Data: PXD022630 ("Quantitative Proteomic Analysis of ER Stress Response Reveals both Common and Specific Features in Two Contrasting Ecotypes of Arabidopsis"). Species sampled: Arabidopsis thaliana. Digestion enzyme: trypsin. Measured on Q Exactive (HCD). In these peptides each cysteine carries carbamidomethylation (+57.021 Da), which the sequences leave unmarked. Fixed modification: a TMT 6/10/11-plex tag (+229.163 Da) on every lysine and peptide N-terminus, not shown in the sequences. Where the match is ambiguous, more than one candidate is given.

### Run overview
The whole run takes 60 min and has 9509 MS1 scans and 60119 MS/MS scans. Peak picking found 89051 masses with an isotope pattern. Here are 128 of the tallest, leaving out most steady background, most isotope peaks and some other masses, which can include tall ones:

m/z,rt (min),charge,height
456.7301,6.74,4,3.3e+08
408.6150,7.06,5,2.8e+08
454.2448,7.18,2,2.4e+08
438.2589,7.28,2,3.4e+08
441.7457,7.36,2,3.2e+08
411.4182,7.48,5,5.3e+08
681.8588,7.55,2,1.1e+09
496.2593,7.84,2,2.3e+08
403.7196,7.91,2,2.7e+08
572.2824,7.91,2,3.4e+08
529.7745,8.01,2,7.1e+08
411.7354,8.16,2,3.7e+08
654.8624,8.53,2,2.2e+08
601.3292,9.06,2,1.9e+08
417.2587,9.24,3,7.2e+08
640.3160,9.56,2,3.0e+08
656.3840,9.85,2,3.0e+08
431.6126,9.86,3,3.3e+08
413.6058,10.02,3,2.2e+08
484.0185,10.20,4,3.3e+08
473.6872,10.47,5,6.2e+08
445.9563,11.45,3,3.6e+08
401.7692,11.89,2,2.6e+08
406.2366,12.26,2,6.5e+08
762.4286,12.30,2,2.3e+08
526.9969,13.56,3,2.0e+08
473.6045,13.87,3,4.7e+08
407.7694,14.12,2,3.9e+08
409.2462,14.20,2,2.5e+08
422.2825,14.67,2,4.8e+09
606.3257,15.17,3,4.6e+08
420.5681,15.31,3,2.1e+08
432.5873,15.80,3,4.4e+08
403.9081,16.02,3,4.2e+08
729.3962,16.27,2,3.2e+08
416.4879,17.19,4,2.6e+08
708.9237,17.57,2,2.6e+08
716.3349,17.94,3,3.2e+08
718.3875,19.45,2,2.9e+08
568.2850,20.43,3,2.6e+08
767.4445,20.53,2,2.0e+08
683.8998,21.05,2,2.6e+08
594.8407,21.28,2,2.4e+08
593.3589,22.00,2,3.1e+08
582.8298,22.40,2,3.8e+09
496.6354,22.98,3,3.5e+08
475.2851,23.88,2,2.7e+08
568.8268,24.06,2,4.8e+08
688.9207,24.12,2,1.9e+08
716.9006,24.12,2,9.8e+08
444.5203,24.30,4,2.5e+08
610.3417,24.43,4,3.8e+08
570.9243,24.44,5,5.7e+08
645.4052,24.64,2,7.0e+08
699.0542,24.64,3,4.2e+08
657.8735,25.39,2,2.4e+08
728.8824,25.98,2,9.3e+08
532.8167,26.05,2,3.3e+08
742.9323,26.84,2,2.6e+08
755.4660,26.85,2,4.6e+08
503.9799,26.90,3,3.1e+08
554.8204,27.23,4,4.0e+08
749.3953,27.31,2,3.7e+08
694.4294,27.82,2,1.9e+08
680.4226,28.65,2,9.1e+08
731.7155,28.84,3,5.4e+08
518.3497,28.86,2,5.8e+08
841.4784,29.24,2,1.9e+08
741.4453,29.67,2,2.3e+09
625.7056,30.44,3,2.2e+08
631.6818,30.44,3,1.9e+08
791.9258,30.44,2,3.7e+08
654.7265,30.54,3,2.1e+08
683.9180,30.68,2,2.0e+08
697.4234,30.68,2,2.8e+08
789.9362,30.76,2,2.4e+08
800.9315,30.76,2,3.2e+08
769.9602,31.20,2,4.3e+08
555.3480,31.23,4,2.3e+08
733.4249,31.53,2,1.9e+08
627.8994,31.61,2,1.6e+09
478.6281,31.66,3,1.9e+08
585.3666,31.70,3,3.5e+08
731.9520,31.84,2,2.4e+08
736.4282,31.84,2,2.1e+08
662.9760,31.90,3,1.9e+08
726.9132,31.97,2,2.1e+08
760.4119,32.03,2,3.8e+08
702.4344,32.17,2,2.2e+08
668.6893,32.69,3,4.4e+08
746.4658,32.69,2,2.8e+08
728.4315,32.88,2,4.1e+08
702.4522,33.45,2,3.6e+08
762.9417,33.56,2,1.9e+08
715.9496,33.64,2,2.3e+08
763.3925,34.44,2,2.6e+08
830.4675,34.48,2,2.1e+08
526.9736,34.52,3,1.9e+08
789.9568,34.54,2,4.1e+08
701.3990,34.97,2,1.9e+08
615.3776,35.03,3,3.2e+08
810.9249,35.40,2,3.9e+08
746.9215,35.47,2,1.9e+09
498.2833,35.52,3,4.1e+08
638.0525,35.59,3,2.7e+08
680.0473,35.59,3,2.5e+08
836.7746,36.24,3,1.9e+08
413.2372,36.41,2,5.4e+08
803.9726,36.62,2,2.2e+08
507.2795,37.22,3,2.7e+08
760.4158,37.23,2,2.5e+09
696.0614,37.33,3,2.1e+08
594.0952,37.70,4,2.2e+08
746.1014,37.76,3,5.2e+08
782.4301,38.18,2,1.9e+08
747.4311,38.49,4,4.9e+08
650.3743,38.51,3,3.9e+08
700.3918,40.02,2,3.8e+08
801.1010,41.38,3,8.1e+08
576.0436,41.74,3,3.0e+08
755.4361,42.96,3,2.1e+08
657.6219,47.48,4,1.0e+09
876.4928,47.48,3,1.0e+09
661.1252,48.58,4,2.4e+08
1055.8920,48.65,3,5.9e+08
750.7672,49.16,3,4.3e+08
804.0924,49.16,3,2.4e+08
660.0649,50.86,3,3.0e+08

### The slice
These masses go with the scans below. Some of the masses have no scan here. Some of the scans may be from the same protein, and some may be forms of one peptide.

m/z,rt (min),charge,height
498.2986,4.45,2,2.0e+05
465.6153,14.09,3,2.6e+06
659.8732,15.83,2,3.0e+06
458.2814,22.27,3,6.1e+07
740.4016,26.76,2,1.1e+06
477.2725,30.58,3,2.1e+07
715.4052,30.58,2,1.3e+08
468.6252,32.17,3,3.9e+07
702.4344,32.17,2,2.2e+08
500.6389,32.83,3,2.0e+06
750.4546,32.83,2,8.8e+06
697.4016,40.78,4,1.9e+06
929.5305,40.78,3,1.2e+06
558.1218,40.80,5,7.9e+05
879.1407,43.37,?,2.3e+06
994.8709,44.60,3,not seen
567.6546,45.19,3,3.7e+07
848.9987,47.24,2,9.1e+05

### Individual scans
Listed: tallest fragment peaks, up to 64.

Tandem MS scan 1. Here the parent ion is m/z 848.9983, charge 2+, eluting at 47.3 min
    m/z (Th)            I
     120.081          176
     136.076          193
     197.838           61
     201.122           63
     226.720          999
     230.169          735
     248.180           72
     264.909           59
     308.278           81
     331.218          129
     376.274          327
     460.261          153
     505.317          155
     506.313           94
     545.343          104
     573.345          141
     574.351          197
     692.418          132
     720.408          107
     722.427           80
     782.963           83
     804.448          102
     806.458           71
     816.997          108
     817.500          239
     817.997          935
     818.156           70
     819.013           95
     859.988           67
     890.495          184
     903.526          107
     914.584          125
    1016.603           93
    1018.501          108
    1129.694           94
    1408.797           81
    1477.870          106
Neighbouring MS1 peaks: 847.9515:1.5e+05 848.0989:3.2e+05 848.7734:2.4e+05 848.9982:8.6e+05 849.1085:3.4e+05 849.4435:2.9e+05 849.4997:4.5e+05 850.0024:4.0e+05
Assigned peaks: 376.274 = y1 +K, 505.317 = y2 +E, 331.218 = b1 +T, 460.261 = b2 +E, 573.345 = b3 +L, 720.408 = b4 +F, 545.343 = a3, 692.418 = a4, 816.997 = precursor-CH4SO++, 120.081 = Imm-F, 230.169 = tag ion, 506.313 = y2 isotope
Putative peptide: TELFM(ox)VLIEK
Certainty: 0.99
Not ruled out: nothing close

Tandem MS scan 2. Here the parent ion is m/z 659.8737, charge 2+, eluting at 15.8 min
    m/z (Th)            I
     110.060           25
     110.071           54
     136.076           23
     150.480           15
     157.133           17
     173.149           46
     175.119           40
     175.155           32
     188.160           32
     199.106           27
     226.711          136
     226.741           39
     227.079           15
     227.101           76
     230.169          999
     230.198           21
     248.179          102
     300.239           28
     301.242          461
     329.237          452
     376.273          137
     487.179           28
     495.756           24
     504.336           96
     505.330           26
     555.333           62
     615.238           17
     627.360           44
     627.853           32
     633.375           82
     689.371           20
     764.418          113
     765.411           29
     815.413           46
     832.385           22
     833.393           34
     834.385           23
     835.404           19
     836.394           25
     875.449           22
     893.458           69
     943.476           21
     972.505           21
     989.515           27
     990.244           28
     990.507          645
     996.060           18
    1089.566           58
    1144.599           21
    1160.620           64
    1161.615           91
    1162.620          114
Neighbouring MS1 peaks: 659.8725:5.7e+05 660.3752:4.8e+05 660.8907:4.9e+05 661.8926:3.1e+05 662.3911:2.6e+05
Assigned peaks: 376.273 = y1 +K, 504.336 = y2 +Q, 633.375 = y3 +E, 764.418 = y4 +M, 893.458 = y5 +E, 990.507 = y6 +P, 495.756 = y6++, 329.237 = b1 +V, 555.333 = b3 +PE, 815.413 = b5 +ME, 943.476 = b6 +Q, 875.449 = y5-H2O, 972.505 = y6-H2O, 301.242 = a1, 199.106 = internal-PE-CO, 227.101 = internal-PE, 487.179 = internal-PEME, 615.238 = internal-PEMEQ, 230.169 = tag ion, 505.330 = y2 isotope, 765.411 = y4 isotope
Putative peptide: VPEMEQK
Certainty: 0.99
Not ruled out: nothing close

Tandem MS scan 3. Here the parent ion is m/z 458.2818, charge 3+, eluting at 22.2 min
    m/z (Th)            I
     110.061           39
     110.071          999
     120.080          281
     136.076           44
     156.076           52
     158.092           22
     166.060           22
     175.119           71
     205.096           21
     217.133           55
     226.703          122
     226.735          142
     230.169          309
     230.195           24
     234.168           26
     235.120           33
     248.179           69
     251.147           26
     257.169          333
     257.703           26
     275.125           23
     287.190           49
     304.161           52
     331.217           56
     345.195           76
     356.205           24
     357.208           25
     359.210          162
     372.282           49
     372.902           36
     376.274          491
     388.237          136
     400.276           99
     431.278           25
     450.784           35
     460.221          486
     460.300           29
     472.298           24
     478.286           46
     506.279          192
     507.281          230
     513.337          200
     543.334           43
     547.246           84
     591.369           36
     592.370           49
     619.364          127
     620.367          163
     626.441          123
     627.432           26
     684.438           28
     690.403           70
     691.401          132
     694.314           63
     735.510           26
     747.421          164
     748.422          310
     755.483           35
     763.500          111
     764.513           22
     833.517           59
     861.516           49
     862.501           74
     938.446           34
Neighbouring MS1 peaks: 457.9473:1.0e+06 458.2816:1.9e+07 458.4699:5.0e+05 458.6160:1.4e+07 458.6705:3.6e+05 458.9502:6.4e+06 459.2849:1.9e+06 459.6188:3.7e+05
Assigned peaks: 376.274 = y1 +K, 513.337 = y2 +H, 257.169 = y2++, 359.210 = b1 +E, 506.279 = b2 +F, 619.364 = b3 +I, 690.403 = b4 +A, 747.421 = b5 +G, 331.217 = a1, 478.286 = a2, 591.369 = a3, 251.147 = internal-LH, 110.071 = Imm-H, 120.080 = Imm-F, 230.169 = tag ion
Putative peptide: EFIAGLHK
Certainty: 0.99
Not ruled out: nothing close

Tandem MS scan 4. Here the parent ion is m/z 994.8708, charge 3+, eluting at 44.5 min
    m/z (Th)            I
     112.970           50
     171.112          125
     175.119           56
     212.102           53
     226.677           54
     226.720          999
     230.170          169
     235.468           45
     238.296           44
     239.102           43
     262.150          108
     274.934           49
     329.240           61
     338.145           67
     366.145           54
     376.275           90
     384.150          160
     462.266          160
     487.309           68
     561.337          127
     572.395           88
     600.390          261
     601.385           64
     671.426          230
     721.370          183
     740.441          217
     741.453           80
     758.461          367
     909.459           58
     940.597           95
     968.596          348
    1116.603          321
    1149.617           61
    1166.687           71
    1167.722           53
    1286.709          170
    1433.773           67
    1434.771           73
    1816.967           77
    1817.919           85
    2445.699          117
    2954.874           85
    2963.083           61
Assigned peaks: 175.119 = y1 +R, 262.150 = y2 +S, 462.266 = y4 +SI, 561.337 = y5 +V, 1116.603 = y10, 1286.709 = y12 +GI, 1433.773 = y13 +F, 329.240 = b1 +V, 487.309 = b3 +TG, 600.390 = b4 +I, 671.426 = b5 +A, 758.461 = b6 +S, 968.596 = b8 +PL, 1166.687 = b10 +PT, 740.441 = b6-H2O, 572.395 = a4, 940.597 = a8, 171.112 = internal-GI, 212.102 = internal-PGG, 384.150 = internal-PGGGD, 230.170 = tag ion, 601.385 = b4 isotope, 741.453 = b6-H2O isotope, 1434.771 = y13 isotope
Putative peptide: VTGIASPLPTPGGGDFGIGQEQIVSISR
Certainty: 0.99
Not ruled out: nothing close

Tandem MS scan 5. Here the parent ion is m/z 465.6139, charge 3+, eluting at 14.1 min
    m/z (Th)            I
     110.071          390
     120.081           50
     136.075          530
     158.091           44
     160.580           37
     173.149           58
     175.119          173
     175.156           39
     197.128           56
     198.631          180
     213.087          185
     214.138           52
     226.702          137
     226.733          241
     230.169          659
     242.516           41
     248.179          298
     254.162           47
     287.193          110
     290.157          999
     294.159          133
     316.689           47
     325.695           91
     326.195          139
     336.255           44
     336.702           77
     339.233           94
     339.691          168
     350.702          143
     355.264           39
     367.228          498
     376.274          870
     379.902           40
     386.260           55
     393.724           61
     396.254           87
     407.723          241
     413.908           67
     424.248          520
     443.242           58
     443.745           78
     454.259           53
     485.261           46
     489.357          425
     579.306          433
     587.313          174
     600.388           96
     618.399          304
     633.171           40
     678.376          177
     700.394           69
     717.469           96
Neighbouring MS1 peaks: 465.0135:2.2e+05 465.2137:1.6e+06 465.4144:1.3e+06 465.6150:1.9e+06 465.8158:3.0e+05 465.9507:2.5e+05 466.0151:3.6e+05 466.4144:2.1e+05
Assigned peaks: 376.274 = y1 +K, 489.357 = y2 +I, 618.399 = y3 +E, 717.469 = y4 +V, 367.228 = b1 +H, 579.306 = b3 +PD, 290.157 = b3++, 678.376 = b4 +V, 339.691 = b4++, 600.388 = y3-H2O, 339.233 = a1, 213.087 = internal-PD, 110.071 = Imm-H, 230.169 = tag ion
Putative peptide: HPDVVEIK
Certainty: 0.90
Not ruled out: nothing close

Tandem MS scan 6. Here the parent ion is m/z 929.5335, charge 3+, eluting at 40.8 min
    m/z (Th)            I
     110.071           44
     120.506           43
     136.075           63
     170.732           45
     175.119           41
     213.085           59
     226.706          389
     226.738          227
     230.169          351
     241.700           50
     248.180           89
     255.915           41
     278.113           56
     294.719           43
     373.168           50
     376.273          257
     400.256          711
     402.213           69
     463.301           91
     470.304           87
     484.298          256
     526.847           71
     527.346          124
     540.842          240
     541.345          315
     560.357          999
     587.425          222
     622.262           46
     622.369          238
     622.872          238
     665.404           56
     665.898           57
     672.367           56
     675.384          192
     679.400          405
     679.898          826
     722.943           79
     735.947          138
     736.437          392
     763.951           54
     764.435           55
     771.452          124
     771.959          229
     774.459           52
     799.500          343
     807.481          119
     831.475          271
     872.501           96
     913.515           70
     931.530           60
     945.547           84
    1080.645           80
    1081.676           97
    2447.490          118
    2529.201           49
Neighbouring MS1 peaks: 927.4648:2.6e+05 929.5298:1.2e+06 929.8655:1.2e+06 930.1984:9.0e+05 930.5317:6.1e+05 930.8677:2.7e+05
Assigned peaks: 376.273 = y1 +K, 463.301 = y2 +S, 560.357 = y3 +P, 675.384 = y4 +D, 774.459 = y5 +V, 831.475 = y6 +G, 587.425 = b1 +K, 799.500 = b3 +PD, 400.256 = b3++, 484.298 = b5++ +PA, 540.842 = b6++ +I, 622.369 = b7++ +Y, 679.400 = b8++ +N, 735.947 = b9++ +L, 771.452 = b10++ +A, 913.515 = b13-NH3++, 213.085 = internal-PD, 278.113 = internal-YN, 373.168 = internal-AAET, 672.367 = internal-PAIYNL, 136.075 = Imm-Y, 230.169 = tag ion, 541.345 = b6++ isotope, 622.872 = b7++ isotope, 771.959 = b10++ isotope
Putative peptide: KPDPAIYNLAAETLGVDPSK
Certainty: 0.99
Not ruled out: nothing close

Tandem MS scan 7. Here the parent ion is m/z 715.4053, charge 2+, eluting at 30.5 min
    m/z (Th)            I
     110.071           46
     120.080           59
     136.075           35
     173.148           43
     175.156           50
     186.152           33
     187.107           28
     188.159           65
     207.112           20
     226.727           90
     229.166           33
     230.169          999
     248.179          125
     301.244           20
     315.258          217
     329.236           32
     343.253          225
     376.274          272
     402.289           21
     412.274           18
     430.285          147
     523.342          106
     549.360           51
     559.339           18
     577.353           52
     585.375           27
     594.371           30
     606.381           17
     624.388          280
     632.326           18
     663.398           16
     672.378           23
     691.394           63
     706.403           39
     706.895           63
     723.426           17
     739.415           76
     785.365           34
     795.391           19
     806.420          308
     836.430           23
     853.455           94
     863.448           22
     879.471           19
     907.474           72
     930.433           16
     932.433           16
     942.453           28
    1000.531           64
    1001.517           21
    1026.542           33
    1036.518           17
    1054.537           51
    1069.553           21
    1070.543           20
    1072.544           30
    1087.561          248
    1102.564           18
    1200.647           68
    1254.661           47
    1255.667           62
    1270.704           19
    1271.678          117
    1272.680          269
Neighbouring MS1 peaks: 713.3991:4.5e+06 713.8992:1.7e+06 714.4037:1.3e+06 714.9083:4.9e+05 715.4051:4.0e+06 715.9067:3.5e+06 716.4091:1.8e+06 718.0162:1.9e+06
Assigned peaks: 376.274 = y1 +K, 523.342 = y2 +F, 624.388 = y3 +T, 739.415 = y4 +D, 853.455 = y5 +N, 1000.531 = y6 +F, 1087.561 = y7 +S, 343.253 = b1 +I, 430.285 = b2 +S, 577.353 = b3 +F, 691.394 = b4 +N, 806.420 = b5 +D, 907.474 = b6 +T, 1054.537 = b7 +F, 606.381 = y3-H2O, 836.430 = y5-NH3, 1069.553 = y7-H2O, 412.274 = b2-H2O, 559.339 = b3-H2O, 1036.518 = b7-H2O, 315.258 = a1, 402.289 = a2, 549.360 = a3, 663.398 = a4, 879.471 = a6, 1026.542 = a7, 706.403 = precursor-H2O++, 706.895 = precursor-NH3++, 120.080 = Imm-F, 230.169 = tag ion, 1001.517 = y6 isotope, 1070.543 = y7-H2O isotope
Putative peptide: ISFNDTFK
Certainty: 0.99
Not ruled out: nothing close

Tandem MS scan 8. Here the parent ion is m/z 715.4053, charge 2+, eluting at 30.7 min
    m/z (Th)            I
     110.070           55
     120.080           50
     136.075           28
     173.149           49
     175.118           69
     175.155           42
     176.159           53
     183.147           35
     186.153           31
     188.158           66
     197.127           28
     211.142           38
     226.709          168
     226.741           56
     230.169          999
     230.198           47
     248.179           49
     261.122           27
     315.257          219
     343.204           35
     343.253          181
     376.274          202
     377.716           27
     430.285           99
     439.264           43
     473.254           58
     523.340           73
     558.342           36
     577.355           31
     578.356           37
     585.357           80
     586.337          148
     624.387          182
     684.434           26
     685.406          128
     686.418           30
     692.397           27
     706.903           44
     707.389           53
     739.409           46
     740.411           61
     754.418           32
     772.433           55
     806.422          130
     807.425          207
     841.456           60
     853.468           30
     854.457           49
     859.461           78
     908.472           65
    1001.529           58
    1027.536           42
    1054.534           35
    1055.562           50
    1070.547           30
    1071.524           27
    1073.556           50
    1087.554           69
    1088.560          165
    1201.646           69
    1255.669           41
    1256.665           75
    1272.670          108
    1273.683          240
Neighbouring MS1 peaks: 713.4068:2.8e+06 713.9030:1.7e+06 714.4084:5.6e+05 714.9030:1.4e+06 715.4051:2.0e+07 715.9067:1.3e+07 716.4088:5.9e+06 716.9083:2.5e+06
Same precursor as scan 7 and at about the same time. Recurring here: that scan's b5, b7, y1, y2, y3, y4, y5 and y7.
Assigned peaks: 376.274 = y1 +K, 523.340 = y2 +F, 624.387 = y3 +T, 739.409 = y4 +D, 853.468 = y5 +N, 1087.554 = y7 +SF, 343.253 = b1 +I, 430.285 = b2 +S, 577.355 = b3 +F, 806.422 = b5 +ND, 1054.534 = b7 +TF, 315.257 = a1, 120.080 = Imm-F, 230.169 = tag ion
Putative peptide: ISFNDTFK
Certainty: 0.99
Not ruled out: nothing close

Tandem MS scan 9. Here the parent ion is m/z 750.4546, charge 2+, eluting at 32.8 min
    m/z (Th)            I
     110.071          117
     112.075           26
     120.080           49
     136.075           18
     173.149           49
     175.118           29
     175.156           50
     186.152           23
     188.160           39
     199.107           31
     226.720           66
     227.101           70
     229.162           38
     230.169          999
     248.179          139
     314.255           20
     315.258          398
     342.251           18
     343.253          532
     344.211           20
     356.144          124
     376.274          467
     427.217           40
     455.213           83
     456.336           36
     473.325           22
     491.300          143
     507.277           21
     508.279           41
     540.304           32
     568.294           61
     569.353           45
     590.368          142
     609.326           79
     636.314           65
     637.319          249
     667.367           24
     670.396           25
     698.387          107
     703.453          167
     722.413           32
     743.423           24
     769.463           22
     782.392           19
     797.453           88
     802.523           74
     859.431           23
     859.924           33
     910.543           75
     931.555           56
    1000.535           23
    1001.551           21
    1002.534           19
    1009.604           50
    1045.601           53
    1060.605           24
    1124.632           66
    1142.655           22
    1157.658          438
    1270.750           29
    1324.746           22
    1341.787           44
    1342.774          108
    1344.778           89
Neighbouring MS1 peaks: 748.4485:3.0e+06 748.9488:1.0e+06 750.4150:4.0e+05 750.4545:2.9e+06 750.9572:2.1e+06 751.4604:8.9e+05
Assigned peaks: 376.274 = y1 +K, 491.300 = y2 +D, 590.368 = y3 +V, 703.453 = y4 +L, 802.523 = y5 +V, 931.555 = y6 +E, 1060.605 = y7 +E, 1157.658 = y8 +P, 343.253 = b1 +L, 569.353 = b3 +PE, 698.387 = b4 +E, 797.453 = b5 +V, 910.543 = b6 +L, 1009.604 = b7 +V, 1124.632 = b8 +D, 315.258 = a1, 670.396 = a4, 769.463 = a5, 199.107 = internal-PE-CO, 227.101 = internal-PE, 356.144 = internal-PEE, 455.213 = internal-PEEV, 568.294 = internal-PEEVL, 667.367 = internal-PEEVLV, 230.169 = tag ion
Putative peptide: LPEEVLVDK
Certainty: 0.99
Not ruled out: nothing close

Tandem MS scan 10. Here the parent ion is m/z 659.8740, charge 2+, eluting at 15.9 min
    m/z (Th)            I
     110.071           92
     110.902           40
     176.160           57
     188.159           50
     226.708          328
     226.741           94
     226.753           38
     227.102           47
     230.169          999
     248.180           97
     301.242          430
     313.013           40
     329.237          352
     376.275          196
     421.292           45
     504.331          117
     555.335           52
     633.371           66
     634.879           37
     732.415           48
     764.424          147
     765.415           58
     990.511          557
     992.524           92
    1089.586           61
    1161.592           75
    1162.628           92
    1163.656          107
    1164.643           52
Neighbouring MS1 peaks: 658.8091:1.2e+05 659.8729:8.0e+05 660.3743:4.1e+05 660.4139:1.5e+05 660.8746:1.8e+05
Same precursor as scan 2 and at about the same time. Recurring here: scan 2's b1, b3, y1, y2, y3, y4 and y6.
Assigned peaks: 376.275 = y1 +K, 504.331 = y2 +Q, 633.371 = y3 +E, 764.424 = y4 +M, 990.511 = y6 +PE, 329.237 = b1 +V, 555.335 = b3 +PE, 301.242 = a1, 227.102 = internal-PE, 230.169 = tag ion, 765.415 = y4 isotope
Putative peptide: VPEMEQK
Certainty: 0.99
Not ruled out: nothing close

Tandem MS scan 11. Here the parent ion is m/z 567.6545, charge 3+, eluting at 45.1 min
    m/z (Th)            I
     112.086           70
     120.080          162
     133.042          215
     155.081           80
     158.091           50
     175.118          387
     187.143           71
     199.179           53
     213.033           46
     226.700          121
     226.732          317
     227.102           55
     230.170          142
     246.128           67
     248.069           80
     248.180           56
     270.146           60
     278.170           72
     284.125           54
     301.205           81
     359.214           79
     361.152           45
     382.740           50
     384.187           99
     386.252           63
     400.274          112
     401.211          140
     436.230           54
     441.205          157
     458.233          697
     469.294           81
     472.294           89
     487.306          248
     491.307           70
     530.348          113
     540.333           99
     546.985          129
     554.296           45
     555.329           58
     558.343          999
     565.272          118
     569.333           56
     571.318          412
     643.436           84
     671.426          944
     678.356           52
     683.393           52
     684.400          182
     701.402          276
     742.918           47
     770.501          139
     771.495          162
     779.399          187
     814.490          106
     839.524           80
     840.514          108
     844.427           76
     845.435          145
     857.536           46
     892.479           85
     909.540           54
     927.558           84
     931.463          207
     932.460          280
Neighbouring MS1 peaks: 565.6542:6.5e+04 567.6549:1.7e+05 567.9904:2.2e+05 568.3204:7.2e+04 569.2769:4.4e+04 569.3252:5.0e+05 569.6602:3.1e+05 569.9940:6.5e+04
Assigned peaks: 175.118 = y1 +R, 401.211 = y3 +PE, 458.233 = y4 +G, 571.318 = y5 +L, 684.400 = y6 +L, 844.427 = y7 +C, 931.463 = y8 +S, 301.205 = b1 +A, 400.274 = b2 +V, 487.306 = b3 +S, 558.343 = b4 +A, 671.426 = b5 +I, 770.501 = b6 +V, 158.091 = y1-NH3, 384.187 = y3-NH3, 441.205 = y4-NH3, 554.296 = y5-NH3, 469.294 = b3-H2O, 540.333 = b4-H2O, 530.348 = a4, 643.436 = a5, 155.081 = internal-GP, 227.102 = internal-PE, 248.069 = internal-SC, 284.125 = internal-GPE, 361.152 = internal-SCL, 112.086 = Imm-R-NH3, 133.042 = Imm-C(cam), 230.170 = tag ion
Putative peptide: AVSAIVSCLLGPER
Certainty: 0.99
Not ruled out: nothing close

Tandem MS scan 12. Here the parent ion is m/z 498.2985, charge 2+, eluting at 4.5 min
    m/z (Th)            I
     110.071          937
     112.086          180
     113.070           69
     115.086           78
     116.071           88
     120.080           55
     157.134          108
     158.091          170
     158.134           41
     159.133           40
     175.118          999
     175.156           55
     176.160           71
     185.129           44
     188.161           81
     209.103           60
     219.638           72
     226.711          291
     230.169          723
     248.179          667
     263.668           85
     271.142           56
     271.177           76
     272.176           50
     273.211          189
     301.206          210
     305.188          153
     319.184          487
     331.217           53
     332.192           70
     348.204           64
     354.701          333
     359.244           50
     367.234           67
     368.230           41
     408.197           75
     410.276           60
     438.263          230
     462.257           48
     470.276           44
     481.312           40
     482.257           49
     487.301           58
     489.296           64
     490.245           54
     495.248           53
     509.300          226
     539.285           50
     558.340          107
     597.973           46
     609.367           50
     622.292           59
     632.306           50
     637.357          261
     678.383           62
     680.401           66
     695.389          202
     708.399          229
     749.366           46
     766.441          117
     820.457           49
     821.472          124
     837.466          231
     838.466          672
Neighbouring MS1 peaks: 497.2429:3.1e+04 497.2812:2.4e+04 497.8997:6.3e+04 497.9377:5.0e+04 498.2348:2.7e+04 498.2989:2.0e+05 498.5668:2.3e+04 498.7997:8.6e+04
Assigned peaks: 175.118 = y1 +R, 359.244 = y3 +AI, 487.301 = y4 +Q, 558.340 = y5 +A, 695.389 = y6 +H, 348.204 = y6++, 301.206 = b1 +A, 438.263 = b2 +H, 509.300 = b3 +A, 637.357 = b4 +Q, 319.184 = b4++, 708.399 = b5 +A, 354.701 = b5++, 821.472 = b6 +I, 158.091 = y1-NH3, 271.177 = y2-NH3, 470.276 = y4-NH3, 273.211 = a1, 410.276 = a2, 481.312 = a3, 609.367 = a4, 680.401 = a5, 489.296 = precursor-H2O++, 157.134 = internal-AI-CO, 185.129 = internal-AI, 209.103 = internal-HA, 271.142 = internal-AQA, 408.197 = internal-HAQA, 110.071 = Imm-H, 112.086 = Imm-R-NH3, 230.169 = tag ion
Putative peptide: AHAQAIR
Certainty: 0.99
Not ruled out: nothing close

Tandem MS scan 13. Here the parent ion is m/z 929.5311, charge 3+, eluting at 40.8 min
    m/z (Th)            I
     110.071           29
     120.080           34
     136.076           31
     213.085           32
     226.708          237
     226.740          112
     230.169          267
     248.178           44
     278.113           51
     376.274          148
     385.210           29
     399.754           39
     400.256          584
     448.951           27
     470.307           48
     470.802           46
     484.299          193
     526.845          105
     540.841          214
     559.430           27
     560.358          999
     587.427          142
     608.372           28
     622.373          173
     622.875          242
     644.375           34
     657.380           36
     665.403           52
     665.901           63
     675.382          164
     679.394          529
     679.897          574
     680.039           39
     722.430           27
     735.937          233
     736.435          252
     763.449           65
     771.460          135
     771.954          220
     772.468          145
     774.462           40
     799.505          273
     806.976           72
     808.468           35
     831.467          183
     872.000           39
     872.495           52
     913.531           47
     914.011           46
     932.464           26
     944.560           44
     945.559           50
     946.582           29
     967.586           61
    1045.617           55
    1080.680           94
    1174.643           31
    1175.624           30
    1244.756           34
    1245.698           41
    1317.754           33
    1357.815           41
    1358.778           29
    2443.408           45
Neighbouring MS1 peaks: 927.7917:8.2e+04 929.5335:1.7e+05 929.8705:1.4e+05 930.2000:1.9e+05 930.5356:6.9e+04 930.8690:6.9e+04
Same precursor as scan 6 and at about the same time. The peaks in common include scan 6's b8++, b9++, b10++, y1, y3, y4, y5 and y6.
Assigned peaks: 376.274 = y1 +K, 560.358 = y3 +PS, 675.382 = y4 +D, 774.462 = y5 +V, 831.467 = y6 +G, 944.560 = y7 +L, 1045.617 = y8 +T, 1174.643 = y9 +E, 1245.698 = y10 +A, 587.427 = b1 +K, 799.505 = b3 +PD, 400.256 = b3++, 967.586 = b5 +PA, 484.299 = b5++, 1080.680 = b6 +I, 540.841 = b6++, 622.373 = b7++ +Y, 679.394 = b8++ +N, 735.937 = b9++ +L, 771.460 = b10++ +A, 806.976 = b11++ +A, 657.380 = y4-H2O, 559.430 = a1, 213.085 = internal-PD, 278.113 = internal-YN, 385.210 = internal-LAAE, 136.076 = Imm-Y, 230.169 = tag ion, 622.875 = b7++ isotope, 679.897 = b8++ isotope, 736.435 = b9++ isotope, 771.954 = b10++ isotope, 772.468 = b10++ 2nd isotope, 945.559 = y7 isotope
Putative peptide: KPDPAIYNLAAETLGVDPSK
Certainty: 0.99
Not ruled out: nothing close

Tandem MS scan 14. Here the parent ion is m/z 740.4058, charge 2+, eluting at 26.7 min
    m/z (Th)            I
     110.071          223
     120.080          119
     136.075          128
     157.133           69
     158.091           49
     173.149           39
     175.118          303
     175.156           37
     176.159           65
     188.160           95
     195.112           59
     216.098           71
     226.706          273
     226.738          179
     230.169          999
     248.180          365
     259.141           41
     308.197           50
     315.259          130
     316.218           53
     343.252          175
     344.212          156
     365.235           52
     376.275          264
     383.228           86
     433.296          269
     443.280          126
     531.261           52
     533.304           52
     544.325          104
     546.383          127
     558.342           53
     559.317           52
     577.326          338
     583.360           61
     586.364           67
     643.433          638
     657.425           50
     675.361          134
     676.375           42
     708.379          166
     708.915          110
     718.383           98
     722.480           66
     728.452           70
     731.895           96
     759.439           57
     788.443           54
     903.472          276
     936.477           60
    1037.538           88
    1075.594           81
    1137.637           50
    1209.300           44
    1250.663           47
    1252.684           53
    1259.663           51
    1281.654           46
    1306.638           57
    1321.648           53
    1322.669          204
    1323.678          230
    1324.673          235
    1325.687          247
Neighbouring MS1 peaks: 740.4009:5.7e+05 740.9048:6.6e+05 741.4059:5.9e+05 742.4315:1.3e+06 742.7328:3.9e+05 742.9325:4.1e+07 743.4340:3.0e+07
Assigned peaks: 175.118 = y1 +R, 577.326 = y5, 936.477 = y8 +MLD, 1037.538 = y9 +T, 344.212 = b1 +N, 443.280 = b2 +V, 544.325 = b3 +T, 675.361 = b4 +M, 788.443 = b5 +L, 903.472 = b6 +D, 158.091 = y1-NH3, 259.141 = y2-NH3, 559.317 = y5-H2O, 316.218 = a1, 731.895 = precursor-NH3++, 230.169 = tag ion, 676.375 = b4 isotope
Putative peptide: NVTMLDITSTR
Certainty: 0.99
Not ruled out: nothing close

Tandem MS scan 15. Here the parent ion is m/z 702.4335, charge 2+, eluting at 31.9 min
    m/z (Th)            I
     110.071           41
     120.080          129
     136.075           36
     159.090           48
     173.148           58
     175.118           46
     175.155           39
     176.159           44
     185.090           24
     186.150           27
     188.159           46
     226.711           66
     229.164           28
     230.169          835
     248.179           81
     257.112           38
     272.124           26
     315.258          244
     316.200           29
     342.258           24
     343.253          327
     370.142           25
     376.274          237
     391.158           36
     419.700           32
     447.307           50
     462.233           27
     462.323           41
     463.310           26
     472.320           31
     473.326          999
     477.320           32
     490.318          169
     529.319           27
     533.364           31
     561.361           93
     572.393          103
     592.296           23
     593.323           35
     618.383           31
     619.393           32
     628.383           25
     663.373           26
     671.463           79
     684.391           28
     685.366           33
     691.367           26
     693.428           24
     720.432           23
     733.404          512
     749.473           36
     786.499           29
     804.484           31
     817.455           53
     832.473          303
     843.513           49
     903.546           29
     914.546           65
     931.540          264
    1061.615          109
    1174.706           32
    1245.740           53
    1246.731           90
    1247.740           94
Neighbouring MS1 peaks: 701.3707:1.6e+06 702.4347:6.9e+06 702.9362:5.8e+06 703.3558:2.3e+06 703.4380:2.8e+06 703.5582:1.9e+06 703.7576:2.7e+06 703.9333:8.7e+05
Assigned peaks: 376.274 = y1 +K, 473.326 = y2 +P, 572.393 = y3 +V, 671.463 = y4 +V, 843.513 = y6 +GD, 914.546 = y7 +A, 1061.615 = y8 +F, 343.253 = b1 +I, 490.318 = b2 +F, 561.361 = b3 +A, 618.383 = b4 +G, 733.404 = b5 +D, 832.473 = b6 +V, 931.540 = b7 +V, 315.258 = a1, 462.323 = a2, 533.364 = a3, 804.484 = a6, 903.546 = a7, 693.428 = precursor-H2O++, 272.124 = internal-GDV, 391.158 = internal-FAGD, 120.080 = Imm-F, 230.169 = tag ion
Putative peptide: IFAGDVVPK
Certainty: 0.99
Not ruled out: nothing close

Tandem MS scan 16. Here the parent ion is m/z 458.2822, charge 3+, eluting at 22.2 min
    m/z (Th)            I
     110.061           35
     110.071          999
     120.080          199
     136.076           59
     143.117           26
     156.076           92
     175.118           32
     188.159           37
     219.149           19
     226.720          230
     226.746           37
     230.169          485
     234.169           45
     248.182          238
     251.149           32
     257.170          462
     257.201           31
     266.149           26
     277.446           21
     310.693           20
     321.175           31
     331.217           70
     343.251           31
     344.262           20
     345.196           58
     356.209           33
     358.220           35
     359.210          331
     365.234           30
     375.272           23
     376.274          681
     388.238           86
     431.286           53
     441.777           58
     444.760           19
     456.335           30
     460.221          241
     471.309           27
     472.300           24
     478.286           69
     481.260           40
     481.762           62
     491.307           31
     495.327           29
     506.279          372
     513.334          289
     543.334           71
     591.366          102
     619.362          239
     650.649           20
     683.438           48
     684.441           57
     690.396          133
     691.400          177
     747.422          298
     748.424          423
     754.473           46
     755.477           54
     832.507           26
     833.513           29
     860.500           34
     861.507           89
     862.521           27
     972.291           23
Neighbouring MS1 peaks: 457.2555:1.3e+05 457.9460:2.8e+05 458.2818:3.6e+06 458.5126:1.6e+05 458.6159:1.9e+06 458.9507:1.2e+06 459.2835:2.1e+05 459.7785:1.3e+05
Same precursor as scan 3 and at about the same time. Recurring here: scan 3's b1, b2, b3, b4, b5, y1, y2 and y2++.
Assigned peaks: 376.274 = y1 +K, 513.334 = y2 +H, 257.170 = y2++, 683.438 = y4 +GL, 754.473 = y5 +A, 359.210 = b1 +E, 506.279 = b2 +F, 619.362 = b3 +I, 690.396 = b4 +A, 747.422 = b5 +G, 860.500 = b6 +L, 495.327 = y2-H2O, 331.217 = a1, 478.286 = a2, 591.366 = a3, 832.507 = a6, 251.149 = internal-LH, 110.071 = Imm-H, 120.080 = Imm-F, 230.169 = tag ion
Putative peptide: EFIAGLHK
Certainty: 0.99
Not ruled out: nothing close

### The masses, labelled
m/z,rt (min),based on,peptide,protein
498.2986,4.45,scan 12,AHAQAIR,ACA10
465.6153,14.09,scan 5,HPDVVEIK,MPK8 (or a close relative)
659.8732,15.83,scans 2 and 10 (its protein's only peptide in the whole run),VPEMEQK,EPSIN1 (rests on one peptide)
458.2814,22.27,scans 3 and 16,EFIAGLHK,CBBY
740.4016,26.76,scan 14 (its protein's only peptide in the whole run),NVTMLDITSTR,AK3 (rests on one peptide)
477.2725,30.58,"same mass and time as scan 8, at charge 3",ISFNDTFK,CBBY
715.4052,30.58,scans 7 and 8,ISFNDTFK,CBBY
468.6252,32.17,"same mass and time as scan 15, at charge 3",IFAGDVVPK,CBBY
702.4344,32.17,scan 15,IFAGDVVPK,CBBY
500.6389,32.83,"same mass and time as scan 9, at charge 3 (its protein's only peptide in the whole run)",LPEEVLVDK,ADK (rests on one peptide)
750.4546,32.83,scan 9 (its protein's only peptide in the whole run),LPEEVLVDK,ADK (rests on one peptide)
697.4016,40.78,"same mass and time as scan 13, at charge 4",KPDPAIYNLAAETLGVDPSK,CBBY
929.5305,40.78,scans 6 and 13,KPDPAIYNLAAETLGVDPSK,CBBY
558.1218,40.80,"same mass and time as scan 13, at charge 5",KPDPAIYNLAAETLGVDPSK,CBBY
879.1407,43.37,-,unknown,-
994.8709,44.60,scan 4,VTGIASPLPTPGGGDFGIGQEQIVSISR,ACA10
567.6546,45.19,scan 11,AVSAIVSCLLGPER,CBBY
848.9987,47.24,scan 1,TELFM(ox)VLIEK,CBBY

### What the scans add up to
- Scans 1, 3, 6, 7, 8, 11, 13, 15 and 16: 6 peptides of CBBY-like protein (CBBY, Q94K71). These scans cover residues 97-104, 152-159, 162-171, 204-217, 223-231 and 233-252 of its 319 residues.
- Scans 4 and 12: 2 peptides of Calcium-transporting ATPase 10, plasma membrane-type (ACA10, Q9SZR1). These scans cover residues 81-87 and 99-126 of its 1069 residues.